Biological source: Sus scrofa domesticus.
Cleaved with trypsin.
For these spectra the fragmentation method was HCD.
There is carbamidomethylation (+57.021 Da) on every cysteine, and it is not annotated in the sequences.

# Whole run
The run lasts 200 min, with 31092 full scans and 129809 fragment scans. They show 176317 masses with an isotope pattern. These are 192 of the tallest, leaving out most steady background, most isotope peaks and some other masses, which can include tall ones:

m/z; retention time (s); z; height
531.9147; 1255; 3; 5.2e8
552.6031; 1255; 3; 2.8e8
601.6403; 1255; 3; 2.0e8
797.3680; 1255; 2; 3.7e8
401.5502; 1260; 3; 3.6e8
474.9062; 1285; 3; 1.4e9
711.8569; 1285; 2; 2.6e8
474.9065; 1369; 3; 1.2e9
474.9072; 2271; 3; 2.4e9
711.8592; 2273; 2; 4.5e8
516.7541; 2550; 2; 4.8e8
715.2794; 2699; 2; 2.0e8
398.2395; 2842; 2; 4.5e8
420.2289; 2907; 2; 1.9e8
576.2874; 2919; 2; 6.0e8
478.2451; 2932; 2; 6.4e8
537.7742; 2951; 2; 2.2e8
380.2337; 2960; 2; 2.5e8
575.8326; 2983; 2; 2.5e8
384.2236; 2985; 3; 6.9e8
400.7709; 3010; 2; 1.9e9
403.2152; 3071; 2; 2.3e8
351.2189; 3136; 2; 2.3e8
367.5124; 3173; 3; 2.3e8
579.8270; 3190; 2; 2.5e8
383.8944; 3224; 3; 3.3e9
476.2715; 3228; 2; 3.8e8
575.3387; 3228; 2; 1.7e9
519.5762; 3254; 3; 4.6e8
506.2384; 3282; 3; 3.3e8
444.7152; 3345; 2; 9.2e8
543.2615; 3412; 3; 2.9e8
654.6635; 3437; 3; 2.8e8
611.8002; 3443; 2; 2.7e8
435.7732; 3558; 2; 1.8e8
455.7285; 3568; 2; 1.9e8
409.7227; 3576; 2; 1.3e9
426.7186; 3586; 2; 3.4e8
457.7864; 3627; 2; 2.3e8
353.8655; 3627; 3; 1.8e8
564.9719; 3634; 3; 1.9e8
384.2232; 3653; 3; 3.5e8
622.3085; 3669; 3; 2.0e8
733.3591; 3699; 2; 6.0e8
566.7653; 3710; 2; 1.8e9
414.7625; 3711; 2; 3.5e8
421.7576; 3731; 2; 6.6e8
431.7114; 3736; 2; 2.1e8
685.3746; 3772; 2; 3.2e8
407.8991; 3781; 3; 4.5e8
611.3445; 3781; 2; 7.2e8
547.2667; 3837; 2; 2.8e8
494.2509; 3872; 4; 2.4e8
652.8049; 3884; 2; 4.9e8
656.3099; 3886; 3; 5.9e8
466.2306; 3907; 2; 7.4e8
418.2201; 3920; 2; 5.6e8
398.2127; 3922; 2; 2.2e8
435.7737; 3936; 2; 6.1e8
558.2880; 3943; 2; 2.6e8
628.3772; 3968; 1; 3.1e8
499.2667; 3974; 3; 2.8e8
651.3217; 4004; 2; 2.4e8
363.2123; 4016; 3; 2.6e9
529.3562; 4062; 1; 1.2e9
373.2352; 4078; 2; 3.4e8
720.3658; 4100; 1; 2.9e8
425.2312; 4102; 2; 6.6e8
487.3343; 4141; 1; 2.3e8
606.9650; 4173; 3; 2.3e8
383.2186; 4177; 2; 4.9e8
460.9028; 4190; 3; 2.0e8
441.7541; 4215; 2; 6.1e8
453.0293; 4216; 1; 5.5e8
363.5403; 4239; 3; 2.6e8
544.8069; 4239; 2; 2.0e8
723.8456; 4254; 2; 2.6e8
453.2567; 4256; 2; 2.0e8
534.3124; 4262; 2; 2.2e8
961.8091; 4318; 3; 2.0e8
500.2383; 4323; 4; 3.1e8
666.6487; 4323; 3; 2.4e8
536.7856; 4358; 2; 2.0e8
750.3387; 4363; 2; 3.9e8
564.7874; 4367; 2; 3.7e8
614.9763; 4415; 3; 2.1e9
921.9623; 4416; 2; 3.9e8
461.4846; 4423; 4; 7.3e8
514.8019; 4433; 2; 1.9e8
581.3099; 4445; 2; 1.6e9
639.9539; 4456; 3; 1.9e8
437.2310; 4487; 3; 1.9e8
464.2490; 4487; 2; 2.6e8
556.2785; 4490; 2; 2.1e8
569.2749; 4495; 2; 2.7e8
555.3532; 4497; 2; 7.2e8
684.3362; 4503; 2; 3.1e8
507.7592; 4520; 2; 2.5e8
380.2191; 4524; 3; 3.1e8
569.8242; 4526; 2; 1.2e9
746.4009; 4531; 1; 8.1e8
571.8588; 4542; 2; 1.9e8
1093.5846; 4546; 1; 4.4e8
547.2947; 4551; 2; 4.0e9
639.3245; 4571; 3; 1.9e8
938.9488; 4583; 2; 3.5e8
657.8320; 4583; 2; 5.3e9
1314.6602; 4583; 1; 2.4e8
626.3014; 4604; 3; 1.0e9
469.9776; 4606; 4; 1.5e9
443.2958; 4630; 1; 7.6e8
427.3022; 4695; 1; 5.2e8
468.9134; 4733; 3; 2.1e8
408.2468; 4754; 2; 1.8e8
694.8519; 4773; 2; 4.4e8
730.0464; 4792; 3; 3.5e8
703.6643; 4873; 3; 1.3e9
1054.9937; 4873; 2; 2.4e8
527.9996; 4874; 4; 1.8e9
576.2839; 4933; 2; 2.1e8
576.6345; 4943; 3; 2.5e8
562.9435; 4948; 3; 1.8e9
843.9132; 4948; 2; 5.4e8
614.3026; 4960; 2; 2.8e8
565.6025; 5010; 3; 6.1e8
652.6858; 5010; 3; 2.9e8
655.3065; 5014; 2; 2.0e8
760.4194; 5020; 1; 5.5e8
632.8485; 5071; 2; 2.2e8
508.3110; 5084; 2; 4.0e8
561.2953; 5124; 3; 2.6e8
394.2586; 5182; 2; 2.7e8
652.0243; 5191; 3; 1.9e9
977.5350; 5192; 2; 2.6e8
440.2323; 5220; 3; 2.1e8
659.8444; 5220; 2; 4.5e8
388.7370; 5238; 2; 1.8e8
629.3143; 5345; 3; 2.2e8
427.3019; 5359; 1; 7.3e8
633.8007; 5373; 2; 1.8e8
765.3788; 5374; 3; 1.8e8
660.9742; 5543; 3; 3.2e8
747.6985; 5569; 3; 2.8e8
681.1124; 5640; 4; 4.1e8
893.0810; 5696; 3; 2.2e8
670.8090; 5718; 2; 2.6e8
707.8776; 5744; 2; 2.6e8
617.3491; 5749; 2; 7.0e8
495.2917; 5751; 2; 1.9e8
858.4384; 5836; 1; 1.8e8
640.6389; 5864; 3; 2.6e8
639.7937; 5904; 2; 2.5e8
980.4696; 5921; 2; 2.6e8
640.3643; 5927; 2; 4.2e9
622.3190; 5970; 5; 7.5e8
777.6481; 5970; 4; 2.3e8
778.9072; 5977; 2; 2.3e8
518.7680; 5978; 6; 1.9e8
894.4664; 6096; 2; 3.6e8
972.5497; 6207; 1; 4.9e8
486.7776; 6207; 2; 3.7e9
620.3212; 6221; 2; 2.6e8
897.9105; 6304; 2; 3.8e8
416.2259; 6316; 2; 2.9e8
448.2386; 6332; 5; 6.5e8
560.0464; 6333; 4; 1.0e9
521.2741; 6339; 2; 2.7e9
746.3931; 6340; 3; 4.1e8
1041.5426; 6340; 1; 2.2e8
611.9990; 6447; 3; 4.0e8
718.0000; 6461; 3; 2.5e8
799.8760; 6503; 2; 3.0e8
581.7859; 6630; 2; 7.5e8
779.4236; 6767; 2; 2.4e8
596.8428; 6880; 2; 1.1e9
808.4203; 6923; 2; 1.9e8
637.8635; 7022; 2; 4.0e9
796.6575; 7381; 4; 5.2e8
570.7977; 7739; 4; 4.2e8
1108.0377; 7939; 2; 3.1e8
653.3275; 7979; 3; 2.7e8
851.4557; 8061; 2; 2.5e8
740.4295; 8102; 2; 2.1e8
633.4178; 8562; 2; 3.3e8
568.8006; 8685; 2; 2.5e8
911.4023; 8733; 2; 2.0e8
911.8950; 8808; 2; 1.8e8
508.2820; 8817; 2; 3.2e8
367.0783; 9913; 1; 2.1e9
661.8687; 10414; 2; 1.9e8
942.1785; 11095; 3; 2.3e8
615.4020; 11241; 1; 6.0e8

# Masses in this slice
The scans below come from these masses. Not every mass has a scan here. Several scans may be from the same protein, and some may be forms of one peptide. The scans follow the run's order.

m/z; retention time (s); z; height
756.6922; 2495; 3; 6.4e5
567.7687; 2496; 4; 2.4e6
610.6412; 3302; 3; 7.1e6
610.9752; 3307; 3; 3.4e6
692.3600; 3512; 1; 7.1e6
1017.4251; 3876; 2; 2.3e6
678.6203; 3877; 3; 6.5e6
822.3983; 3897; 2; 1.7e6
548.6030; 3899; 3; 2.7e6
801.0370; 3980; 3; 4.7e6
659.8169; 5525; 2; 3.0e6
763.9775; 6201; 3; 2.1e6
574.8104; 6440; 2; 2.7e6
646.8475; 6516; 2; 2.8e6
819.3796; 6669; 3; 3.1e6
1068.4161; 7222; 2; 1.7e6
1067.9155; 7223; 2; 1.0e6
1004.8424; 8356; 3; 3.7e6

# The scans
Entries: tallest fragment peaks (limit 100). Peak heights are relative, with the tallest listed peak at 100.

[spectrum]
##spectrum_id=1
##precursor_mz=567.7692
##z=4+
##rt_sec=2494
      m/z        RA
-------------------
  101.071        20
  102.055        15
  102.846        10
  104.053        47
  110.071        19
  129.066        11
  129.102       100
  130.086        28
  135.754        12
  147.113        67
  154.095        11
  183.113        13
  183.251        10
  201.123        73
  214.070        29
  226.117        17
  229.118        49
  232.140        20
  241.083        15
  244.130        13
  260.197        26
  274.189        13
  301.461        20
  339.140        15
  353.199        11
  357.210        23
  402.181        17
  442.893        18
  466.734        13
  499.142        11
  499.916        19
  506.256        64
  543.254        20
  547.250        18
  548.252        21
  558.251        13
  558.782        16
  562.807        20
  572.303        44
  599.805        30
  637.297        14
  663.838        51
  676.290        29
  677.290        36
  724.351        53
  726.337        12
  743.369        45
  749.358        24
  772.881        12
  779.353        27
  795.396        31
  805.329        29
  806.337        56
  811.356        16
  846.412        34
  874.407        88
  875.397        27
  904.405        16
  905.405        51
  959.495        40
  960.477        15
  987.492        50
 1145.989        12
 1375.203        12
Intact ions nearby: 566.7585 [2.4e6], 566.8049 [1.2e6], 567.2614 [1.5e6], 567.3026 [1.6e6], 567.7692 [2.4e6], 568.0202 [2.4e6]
Ion assignments: {"y1-H2O": 129.102, "y1": 147.113, "y5": 506.256, "b11 2+": 663.838, "y16 2+": 905.405, "immonium M": 104.053, "b10 2+": 599.805, "y1-NH3": 130.086, "b9 2+": 543.254, "immonium Q": 101.071, "b11 3+": 442.893, "y8": 811.356, "immonium E": 102.055, "y6": 637.297, "b13 2+": 772.881}
Proposed peptide: SDKKPDREEIQMSSMGSNTK
Conf.: 90%

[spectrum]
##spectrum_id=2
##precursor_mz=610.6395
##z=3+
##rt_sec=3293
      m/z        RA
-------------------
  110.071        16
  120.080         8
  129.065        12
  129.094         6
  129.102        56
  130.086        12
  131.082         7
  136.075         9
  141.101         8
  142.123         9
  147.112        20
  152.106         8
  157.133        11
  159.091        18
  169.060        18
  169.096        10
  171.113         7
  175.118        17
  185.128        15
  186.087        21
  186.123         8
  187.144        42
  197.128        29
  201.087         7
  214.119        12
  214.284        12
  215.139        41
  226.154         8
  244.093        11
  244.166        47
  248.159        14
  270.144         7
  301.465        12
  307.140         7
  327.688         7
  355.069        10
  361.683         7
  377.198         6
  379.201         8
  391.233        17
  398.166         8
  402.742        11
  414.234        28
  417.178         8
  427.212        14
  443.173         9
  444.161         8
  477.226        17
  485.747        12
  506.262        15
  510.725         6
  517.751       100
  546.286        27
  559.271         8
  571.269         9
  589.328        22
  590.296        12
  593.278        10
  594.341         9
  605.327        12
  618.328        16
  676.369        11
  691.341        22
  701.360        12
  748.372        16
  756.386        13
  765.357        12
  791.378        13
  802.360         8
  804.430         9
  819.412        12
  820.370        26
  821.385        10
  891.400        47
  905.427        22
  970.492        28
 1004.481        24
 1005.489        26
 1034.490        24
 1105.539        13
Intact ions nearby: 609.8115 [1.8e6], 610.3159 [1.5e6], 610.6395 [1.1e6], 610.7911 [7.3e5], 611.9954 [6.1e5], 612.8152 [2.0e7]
Ion assignments: {"y1-H2O": 129.102, "y2": 244.166, "y8": 905.427, "y1": 147.112, "y3": 391.233, "y4": 506.262, "y7": 791.378, "b7": 756.386, "y1-NH3": 130.086, "y5": 605.327, "y6": 676.369, "b2-NH3": 169.096, "y2-H2O": 226.154, "b2": 186.123, "immonium F": 120.080}
Proposed peptide: GKKPTEDPANDAVDFPK picked at isotope +1
Conf.: 98%

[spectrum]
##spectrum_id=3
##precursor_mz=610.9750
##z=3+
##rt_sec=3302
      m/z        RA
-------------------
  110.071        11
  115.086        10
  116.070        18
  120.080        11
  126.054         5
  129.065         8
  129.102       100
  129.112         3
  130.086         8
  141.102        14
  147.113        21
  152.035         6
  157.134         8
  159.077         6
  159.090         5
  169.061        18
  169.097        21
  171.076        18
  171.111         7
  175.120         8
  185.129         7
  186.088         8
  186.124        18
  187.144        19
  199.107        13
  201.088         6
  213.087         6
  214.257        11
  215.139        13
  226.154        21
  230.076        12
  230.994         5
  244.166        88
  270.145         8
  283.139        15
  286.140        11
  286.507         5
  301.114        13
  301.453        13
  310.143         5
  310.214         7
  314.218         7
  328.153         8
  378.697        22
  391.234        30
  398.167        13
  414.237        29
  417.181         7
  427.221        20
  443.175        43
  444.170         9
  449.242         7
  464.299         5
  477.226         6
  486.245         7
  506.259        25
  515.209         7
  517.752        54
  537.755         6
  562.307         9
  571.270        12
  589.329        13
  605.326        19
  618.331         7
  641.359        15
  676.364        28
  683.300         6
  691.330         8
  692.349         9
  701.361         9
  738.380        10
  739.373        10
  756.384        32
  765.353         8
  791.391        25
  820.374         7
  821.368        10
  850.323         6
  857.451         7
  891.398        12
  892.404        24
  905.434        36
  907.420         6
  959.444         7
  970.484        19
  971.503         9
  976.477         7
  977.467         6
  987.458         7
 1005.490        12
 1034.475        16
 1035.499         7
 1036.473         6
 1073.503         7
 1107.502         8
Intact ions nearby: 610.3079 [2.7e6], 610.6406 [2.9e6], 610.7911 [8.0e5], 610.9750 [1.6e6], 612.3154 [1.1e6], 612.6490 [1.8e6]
Ion assignments: {"y1-H2O": 129.102, "y2": 244.166, "internal-PTED": 443.175, "y8": 905.434, "b7": 756.384, "y3": 391.234, "y6": 676.364, "y4": 506.259, "y7": 791.391, "b7 2+": 378.697, "y1": 147.113, "b2-NH3": 169.097, "y2-H2O": 226.154, "b8 2+": 427.221, "y5": 605.326, "b2": 186.124, "internal-PAN": 283.139, "b6": 641.359, "internal-AND": 301.114, "internal-DPAN": 398.167, "immonium F": 120.080, "internal-DAV": 286.140, "b7-H2O": 738.380, "y1-NH3": 130.086, "y9": 976.477, "b3": 314.218, "y9-NH3": 959.444}
Proposed peptide: GKKPTEDPANDAVDFPK picked at isotope +2
Conf.: 99%

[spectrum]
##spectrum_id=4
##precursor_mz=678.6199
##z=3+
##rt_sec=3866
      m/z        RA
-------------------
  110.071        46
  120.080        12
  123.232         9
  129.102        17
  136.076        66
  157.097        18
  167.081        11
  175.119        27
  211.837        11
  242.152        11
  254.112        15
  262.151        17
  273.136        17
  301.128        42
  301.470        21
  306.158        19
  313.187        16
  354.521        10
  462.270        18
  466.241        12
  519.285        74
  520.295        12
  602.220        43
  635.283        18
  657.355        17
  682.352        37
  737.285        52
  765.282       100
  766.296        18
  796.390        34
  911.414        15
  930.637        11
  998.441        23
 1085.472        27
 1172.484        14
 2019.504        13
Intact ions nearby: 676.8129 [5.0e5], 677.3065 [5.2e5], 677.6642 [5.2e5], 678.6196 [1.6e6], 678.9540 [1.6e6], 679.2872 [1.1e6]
Ion assignments: {"b6": 765.282, "y5": 519.285, "immonium Y": 136.076, "a6": 737.285, "immonium H": 110.071, "b5": 602.220, "b2": 301.128, "y6": 682.352, "y7": 796.390, "y1": 175.119, "y10": 1085.472, "y9": 998.441, "y12 2+": 635.283, "y4": 462.270, "y2": 262.151, "a2": 273.136, "y8": 911.414}
Proposed peptide: HYEDGYPSSSDNYGSLSR
Conf.: 99%

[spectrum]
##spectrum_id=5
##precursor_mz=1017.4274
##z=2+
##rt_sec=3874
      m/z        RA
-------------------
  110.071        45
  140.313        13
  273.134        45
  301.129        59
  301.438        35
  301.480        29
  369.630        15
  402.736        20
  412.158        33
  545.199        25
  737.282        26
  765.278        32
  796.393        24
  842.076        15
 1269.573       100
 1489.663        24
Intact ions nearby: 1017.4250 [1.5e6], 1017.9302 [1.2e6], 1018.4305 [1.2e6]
The same neutral mass as scan 4, in a different charge state and at about the same time. The peaks in common include that scan's b2, b6 and y7.
Ion assignments: {"y12": 1269.573, "b2": 301.129, "a2": 273.134, "immonium H": 110.071, "b3-H2O": 412.158, "b6": 765.278, "b4": 545.199, "y7": 796.393, "y14": 1489.663}
Proposed peptide: HYEDGYPSSSDNYGSLSR
Conf.: 60%

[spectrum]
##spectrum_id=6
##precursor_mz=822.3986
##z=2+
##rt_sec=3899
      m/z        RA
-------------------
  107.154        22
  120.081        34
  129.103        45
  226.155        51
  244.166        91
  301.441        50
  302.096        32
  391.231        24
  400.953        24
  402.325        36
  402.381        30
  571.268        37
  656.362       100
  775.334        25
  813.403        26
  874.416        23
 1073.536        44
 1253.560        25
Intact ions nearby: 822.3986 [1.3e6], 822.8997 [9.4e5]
Ion assignments: {"y2": 244.166, "b2": 226.155, "y1-H2O": 129.103, "y10": 1073.536, "b5": 571.268, "immonium F": 120.081, "precursor-H2O 2+": 813.403, "b12": 1253.560, "y3": 391.231}
Proposed peptide: KPTEDPANDAVDFPK
Conf.: 90%

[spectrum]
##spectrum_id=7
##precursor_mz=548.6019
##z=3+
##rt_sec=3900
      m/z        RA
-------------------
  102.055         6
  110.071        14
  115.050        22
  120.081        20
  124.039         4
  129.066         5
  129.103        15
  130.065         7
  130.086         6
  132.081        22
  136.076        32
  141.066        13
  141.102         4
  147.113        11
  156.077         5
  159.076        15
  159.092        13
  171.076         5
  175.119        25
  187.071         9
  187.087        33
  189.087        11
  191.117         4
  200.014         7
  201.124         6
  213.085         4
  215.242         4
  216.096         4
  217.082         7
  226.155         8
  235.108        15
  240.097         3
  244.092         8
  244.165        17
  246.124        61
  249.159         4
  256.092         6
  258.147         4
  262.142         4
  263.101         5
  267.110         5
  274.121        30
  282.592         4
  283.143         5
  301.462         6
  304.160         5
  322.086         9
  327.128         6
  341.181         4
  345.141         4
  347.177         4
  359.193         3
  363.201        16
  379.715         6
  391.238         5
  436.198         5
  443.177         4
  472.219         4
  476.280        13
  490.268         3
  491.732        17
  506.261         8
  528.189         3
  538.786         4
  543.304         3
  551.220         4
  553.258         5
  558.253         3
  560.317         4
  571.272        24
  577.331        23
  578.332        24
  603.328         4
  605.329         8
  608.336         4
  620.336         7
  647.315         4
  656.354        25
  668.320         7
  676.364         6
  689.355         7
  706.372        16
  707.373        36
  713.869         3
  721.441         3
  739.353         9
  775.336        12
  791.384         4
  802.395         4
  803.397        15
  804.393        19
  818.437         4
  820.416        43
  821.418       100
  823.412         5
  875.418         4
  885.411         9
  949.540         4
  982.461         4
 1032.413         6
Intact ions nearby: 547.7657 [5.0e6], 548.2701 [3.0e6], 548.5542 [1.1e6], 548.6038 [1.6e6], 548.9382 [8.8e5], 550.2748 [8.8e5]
The same neutral mass as scan 6, at another charge and at about the same time. Shared peaks include that scan's b2, b5, y2 and y3.
Ion assignments: {"b5": 571.272, "immonium F": 120.081, "y2": 244.165, "y1-H2O": 129.103, "y1": 147.113, "b7": 739.353, "y5": 605.329, "y4": 506.261, "b2": 226.155, "b6": 668.320, "immonium E": 102.055, "y6": 676.364, "y1-NH3": 130.086, "b5-H2O": 553.258, "y3": 391.238, "y7": 791.384}
Proposed peptide: KPTEDPANDAVDFPK
Conf.: 90%

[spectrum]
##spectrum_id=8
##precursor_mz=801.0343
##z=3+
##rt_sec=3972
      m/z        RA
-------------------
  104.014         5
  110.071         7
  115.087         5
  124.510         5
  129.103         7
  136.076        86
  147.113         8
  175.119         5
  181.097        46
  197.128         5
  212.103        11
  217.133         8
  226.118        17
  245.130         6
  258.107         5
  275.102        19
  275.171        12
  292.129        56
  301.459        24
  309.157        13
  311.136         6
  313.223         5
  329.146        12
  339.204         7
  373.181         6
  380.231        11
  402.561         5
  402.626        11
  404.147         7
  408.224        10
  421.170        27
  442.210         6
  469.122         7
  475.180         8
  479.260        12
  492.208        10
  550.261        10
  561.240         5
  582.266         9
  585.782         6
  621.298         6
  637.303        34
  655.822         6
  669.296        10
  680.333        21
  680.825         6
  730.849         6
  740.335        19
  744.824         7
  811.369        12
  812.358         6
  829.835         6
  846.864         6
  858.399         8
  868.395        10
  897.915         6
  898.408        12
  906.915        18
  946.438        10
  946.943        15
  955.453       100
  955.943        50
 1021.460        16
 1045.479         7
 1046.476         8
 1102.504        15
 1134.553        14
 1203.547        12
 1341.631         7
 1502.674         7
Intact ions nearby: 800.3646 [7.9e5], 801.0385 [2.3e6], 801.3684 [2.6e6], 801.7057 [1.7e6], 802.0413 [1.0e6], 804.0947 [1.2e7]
Ion assignments: {"y19 2+": 955.453, "immonium Y": 136.076, "b2": 292.129, "b3": 421.170, "b2-NH3": 275.102, "y7": 740.335, "y18 2+": 906.915, "y19-NH3 2+": 946.943, "y11": 1102.504, "internal-PPN": 309.157, "y12": 1203.547, "internal-QEA": 329.146, "internal-PPNVA": 479.260, "y18-NH3 2+": 898.408, "y8": 811.369, "y3": 275.171, "internal-PN": 212.103, "b4": 492.208, "internal-PPNV": 408.224, "y6": 669.296, "y19-H2O 2+": 946.438, "y5": 582.266, "b4-NH3": 475.180, "y1": 147.113, "y17 2+": 858.399, "y21-H2O 2+": 1046.476, "y15": 1502.674, "y1-H2O": 129.103, "y10": 1045.479, "b3-NH3": 404.147, "immonium H": 110.071, "y18-H2O 2+": 897.915, "internal-QEA-H2O": 311.136, "internal-QE": 258.107}
Proposed peptide: YQEAPPNVANNTGPHAASCFGAK
Conf.: 99%

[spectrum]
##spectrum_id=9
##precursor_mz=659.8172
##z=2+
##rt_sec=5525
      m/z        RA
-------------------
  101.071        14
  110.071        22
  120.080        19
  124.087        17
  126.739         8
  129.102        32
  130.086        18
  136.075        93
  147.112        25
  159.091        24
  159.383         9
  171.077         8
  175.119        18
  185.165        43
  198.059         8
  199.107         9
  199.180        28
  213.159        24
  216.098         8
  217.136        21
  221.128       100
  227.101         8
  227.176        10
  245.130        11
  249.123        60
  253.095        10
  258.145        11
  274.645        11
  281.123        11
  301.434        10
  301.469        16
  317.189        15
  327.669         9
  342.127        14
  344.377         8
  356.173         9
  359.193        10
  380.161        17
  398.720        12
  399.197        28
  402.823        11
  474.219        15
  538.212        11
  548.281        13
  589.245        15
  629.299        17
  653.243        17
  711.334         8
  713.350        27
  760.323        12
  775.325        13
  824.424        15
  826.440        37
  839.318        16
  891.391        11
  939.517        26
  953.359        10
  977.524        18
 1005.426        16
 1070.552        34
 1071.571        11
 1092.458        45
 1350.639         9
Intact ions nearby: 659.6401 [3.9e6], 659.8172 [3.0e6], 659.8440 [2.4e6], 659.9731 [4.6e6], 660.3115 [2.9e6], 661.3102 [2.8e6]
Ion assignments: {"immonium Y": 136.075, "y8": 1092.458, "a2": 199.180, "y1": 175.119, "y4": 629.299, "y7": 1005.426, "immonium Q": 101.071, "y6": 891.391, "y8-NH3 2+": 538.212, "b2": 227.176}
Proposed peptide: LLSNMMYQYR
Conf.: 99%

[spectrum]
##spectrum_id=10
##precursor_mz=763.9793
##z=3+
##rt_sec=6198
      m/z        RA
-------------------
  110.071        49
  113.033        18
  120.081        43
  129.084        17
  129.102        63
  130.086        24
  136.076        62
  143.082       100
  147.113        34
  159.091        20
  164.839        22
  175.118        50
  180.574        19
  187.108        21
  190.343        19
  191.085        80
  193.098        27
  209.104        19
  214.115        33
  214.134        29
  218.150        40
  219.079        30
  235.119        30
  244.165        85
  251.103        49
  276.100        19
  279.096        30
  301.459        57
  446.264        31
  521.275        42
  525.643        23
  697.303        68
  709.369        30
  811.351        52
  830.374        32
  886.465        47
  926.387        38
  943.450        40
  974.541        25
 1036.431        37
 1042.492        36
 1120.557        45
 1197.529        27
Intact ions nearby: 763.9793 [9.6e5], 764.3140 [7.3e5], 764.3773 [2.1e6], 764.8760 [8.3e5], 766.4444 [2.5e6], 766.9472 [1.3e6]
Ion assignments: {"a2": 191.085, "y12 2+": 697.303, "immonium Y": 136.076, "y14 2+": 811.351, "y1": 175.118, "y16 2+": 926.387, "y18 2+": 1036.431, "y9": 1042.492, "y6": 709.369, "b2": 219.079, "b3": 276.100}
Proposed peptide: SMGYDDLDYGMMSDYGTGRR
Conf.: 90%

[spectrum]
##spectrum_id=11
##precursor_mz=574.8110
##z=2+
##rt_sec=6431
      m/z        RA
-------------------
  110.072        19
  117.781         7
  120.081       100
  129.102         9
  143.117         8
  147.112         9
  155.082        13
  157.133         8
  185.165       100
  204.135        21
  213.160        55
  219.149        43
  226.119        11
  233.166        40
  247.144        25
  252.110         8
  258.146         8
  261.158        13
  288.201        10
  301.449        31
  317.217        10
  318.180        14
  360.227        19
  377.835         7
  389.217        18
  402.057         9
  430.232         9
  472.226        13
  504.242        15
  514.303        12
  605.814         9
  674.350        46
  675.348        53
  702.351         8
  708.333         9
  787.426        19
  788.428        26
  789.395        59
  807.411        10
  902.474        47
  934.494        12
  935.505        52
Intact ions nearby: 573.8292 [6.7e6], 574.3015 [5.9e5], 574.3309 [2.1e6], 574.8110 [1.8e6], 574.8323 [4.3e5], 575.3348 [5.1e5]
Ion assignments: {"immonium F": 120.081, "y7": 789.395, "y8": 902.474, "a2": 219.149, "b2": 247.144, "b3": 360.227, "y4": 514.303, "y2": 288.201, "internal-LSG": 258.146, "y6": 702.351}
Proposed peptide: VFLSGMPELR
Conf.: 98%
Likely co-fragmented peptide: LVFLGLDNAGK (2+, m/z 573.83): y1 147.112, y2 204.135, b2 213.160, y5 504.242, y7 674.350, y8 787.426, y9 934.494

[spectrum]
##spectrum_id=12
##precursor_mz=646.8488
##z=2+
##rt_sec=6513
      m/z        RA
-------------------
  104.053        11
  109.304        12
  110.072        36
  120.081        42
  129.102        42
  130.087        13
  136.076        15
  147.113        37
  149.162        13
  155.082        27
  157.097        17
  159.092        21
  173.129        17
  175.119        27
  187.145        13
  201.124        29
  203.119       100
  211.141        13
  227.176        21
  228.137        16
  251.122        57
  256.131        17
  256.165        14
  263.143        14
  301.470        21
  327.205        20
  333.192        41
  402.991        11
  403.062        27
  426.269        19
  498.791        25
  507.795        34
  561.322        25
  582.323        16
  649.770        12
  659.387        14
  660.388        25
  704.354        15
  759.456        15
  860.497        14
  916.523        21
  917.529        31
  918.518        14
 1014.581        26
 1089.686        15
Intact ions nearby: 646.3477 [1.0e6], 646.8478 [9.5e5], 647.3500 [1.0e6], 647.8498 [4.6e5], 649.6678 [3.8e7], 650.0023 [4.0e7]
Ion assignments: {"a2": 251.122, "immonium F": 120.081, "y9 2+": 507.795, "y8": 917.529, "y1": 175.119, "y9": 1014.581, "y4": 561.322, "y5": 660.388, "y9-H2O 2+": 498.791, "internal-PSA": 256.131, "y6": 759.456, "immonium M": 104.053}
Proposed peptide: MFPSAVVLICR
Conf.: 85%

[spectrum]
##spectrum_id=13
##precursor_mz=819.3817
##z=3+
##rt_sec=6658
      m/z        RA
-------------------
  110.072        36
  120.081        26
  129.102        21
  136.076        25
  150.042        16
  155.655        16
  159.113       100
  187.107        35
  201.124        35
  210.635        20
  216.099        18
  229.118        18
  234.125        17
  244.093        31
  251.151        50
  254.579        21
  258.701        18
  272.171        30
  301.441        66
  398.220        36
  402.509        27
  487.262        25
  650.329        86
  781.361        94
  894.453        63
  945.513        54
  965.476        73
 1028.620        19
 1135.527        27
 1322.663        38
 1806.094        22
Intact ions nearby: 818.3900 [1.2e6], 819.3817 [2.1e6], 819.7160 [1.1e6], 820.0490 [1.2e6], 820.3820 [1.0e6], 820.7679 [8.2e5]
Ion assignments: {"a2": 159.113, "y6": 781.361, "y5": 650.329, "y8": 965.476, "y7": 894.453, "immonium H": 110.072, "b2": 187.107, "y2": 272.171, "y20 2+": 1135.527, "immonium F": 120.081, "y4": 487.262, "immonium Y": 136.076, "internal-NT": 216.099}
Proposed peptide: SVGQYDNHGSFGELALMYNTPR
Conf.: 90%

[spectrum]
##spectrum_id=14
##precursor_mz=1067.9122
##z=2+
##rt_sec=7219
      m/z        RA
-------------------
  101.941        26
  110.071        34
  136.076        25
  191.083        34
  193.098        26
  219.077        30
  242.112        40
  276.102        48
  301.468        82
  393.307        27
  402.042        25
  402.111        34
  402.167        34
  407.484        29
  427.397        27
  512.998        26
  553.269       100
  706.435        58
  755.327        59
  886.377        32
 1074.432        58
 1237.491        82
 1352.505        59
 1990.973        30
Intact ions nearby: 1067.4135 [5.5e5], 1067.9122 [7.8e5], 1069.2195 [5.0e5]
Ion assignments: {"y5": 553.269, "y11": 1237.491, "y12": 1352.505, "y7": 755.327, "y10": 1074.432, "b3": 276.102, "a2": 191.083, "y8": 886.377, "b2": 219.077, "immonium Y": 136.076}
Proposed peptide: SMGYDDLDYGMMSDYGTGR picked at isotope +1
Conf.: 90%

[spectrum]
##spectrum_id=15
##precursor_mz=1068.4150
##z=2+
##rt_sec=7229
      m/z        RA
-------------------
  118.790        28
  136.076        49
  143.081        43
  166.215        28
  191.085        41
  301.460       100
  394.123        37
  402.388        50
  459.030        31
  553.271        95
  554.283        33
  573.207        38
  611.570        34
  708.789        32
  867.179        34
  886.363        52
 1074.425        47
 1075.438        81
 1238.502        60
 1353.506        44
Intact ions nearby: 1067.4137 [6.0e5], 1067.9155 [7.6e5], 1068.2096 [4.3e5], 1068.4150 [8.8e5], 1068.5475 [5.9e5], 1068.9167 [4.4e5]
Ion assignments: {"y5": 553.271, "y10 iso1": 1075.438, "y8": 886.363, "immonium Y": 136.076, "y10": 1074.425, "a2": 191.085, "internal-YDD": 394.123}
Proposed peptide: SMGYDDLDYGMMSDYGTGR picked at isotope +2
Conf.: 60%

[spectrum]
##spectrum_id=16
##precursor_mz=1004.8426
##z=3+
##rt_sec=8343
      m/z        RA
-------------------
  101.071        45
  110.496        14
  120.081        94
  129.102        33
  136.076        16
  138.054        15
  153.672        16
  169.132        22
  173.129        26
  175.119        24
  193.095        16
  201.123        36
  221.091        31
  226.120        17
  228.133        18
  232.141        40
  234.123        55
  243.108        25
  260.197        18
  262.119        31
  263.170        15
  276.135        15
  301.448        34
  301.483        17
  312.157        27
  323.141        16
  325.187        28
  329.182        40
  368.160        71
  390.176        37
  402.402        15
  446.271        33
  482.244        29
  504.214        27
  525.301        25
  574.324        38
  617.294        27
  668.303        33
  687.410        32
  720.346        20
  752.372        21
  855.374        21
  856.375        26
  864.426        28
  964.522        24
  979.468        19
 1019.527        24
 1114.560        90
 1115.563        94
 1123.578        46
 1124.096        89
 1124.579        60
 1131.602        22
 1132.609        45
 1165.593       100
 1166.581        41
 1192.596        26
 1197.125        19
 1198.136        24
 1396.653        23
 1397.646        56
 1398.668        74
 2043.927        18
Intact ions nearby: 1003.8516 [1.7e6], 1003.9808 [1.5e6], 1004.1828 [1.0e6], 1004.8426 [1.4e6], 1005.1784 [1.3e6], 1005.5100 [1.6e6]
Ion assignments: {"y10": 1165.593, "immonium Q": 101.071, "b3": 329.182, "y2": 232.141, "y5": 574.324, "b2": 201.123, "y4": 446.271, "y6": 687.410, "internal-PVPMG": 482.244, "internal-VQP": 325.187, "b3-NH3": 312.157, "b12": 1192.596, "a2": 173.129, "b5": 525.301, "y8": 964.522, "y1": 175.119, "immonium Y": 136.076}
Proposed peptide: TVQPVPMGPDGLPVDASSVSNNYIQTLGR
Conf.: 90%

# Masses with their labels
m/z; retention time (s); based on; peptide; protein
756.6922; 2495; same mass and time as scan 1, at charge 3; SDKKPDREEIQMSSMGSNTK; CTNND1
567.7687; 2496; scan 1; SDKKPDREEIQMSSMGSNTK; CTNND1
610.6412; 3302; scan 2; GKKPTEDPANDAVDFPK picked at isotope +1; CTNND1
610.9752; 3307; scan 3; GKKPTEDPANDAVDFPK picked at isotope +2; CTNND1
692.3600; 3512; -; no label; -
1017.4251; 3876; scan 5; HYEDGYPSSSDNYGSLSR (uncertain); CTNND1, if the peptide is right
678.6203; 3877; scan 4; HYEDGYPSSSDNYGSLSR; CTNND1
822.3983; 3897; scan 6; KPTEDPANDAVDFPK; CTNND1
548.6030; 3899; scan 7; KPTEDPANDAVDFPK; CTNND1
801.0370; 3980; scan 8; YQEAPPNVANNTGPHAASCFGAK; CTNND1
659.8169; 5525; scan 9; LLSNMMYQYR; Proteasome subunit beta (A0A480YVH7)
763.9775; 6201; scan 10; SMGYDDLDYGMMSDYGTGRR; CTNND1
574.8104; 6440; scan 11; VFLSGMPELR; AP1M1
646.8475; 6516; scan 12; MFPSAVVLICR; AP1M1
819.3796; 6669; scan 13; SVGQYDNHGSFGELALMYNTPR; PRKAR2A
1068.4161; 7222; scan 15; SMGYDDLDYGMMSDYGTGR picked at isotope +2 (uncertain); CTNND1, if the peptide is right
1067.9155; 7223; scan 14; SMGYDDLDYGMMSDYGTGR picked at isotope +1; CTNND1
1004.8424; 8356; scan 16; TVQPVPMGPDGLPVDASSVSNNYIQTLGR; CTNND1

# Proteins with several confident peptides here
- Scans 1, 2, 3, 4, 6, 7, 8, 10, 14 and 16: 8 peptides of Catenin delta 1 (CTNND1, A0A5G2QJC4). These scans cover residues 90-118, 154-171, 226-245, 538-560, 570-586 and 817-836 of its 1007 residues. Scans 5 and 15 may belong here too.
- Scans 11 and 12: 2 peptides of AP-1 complex subunit mu-1 (AP1M1, A0A8W4FA69). These scans cover residues 1-11 and 206-215 of its 427 residues.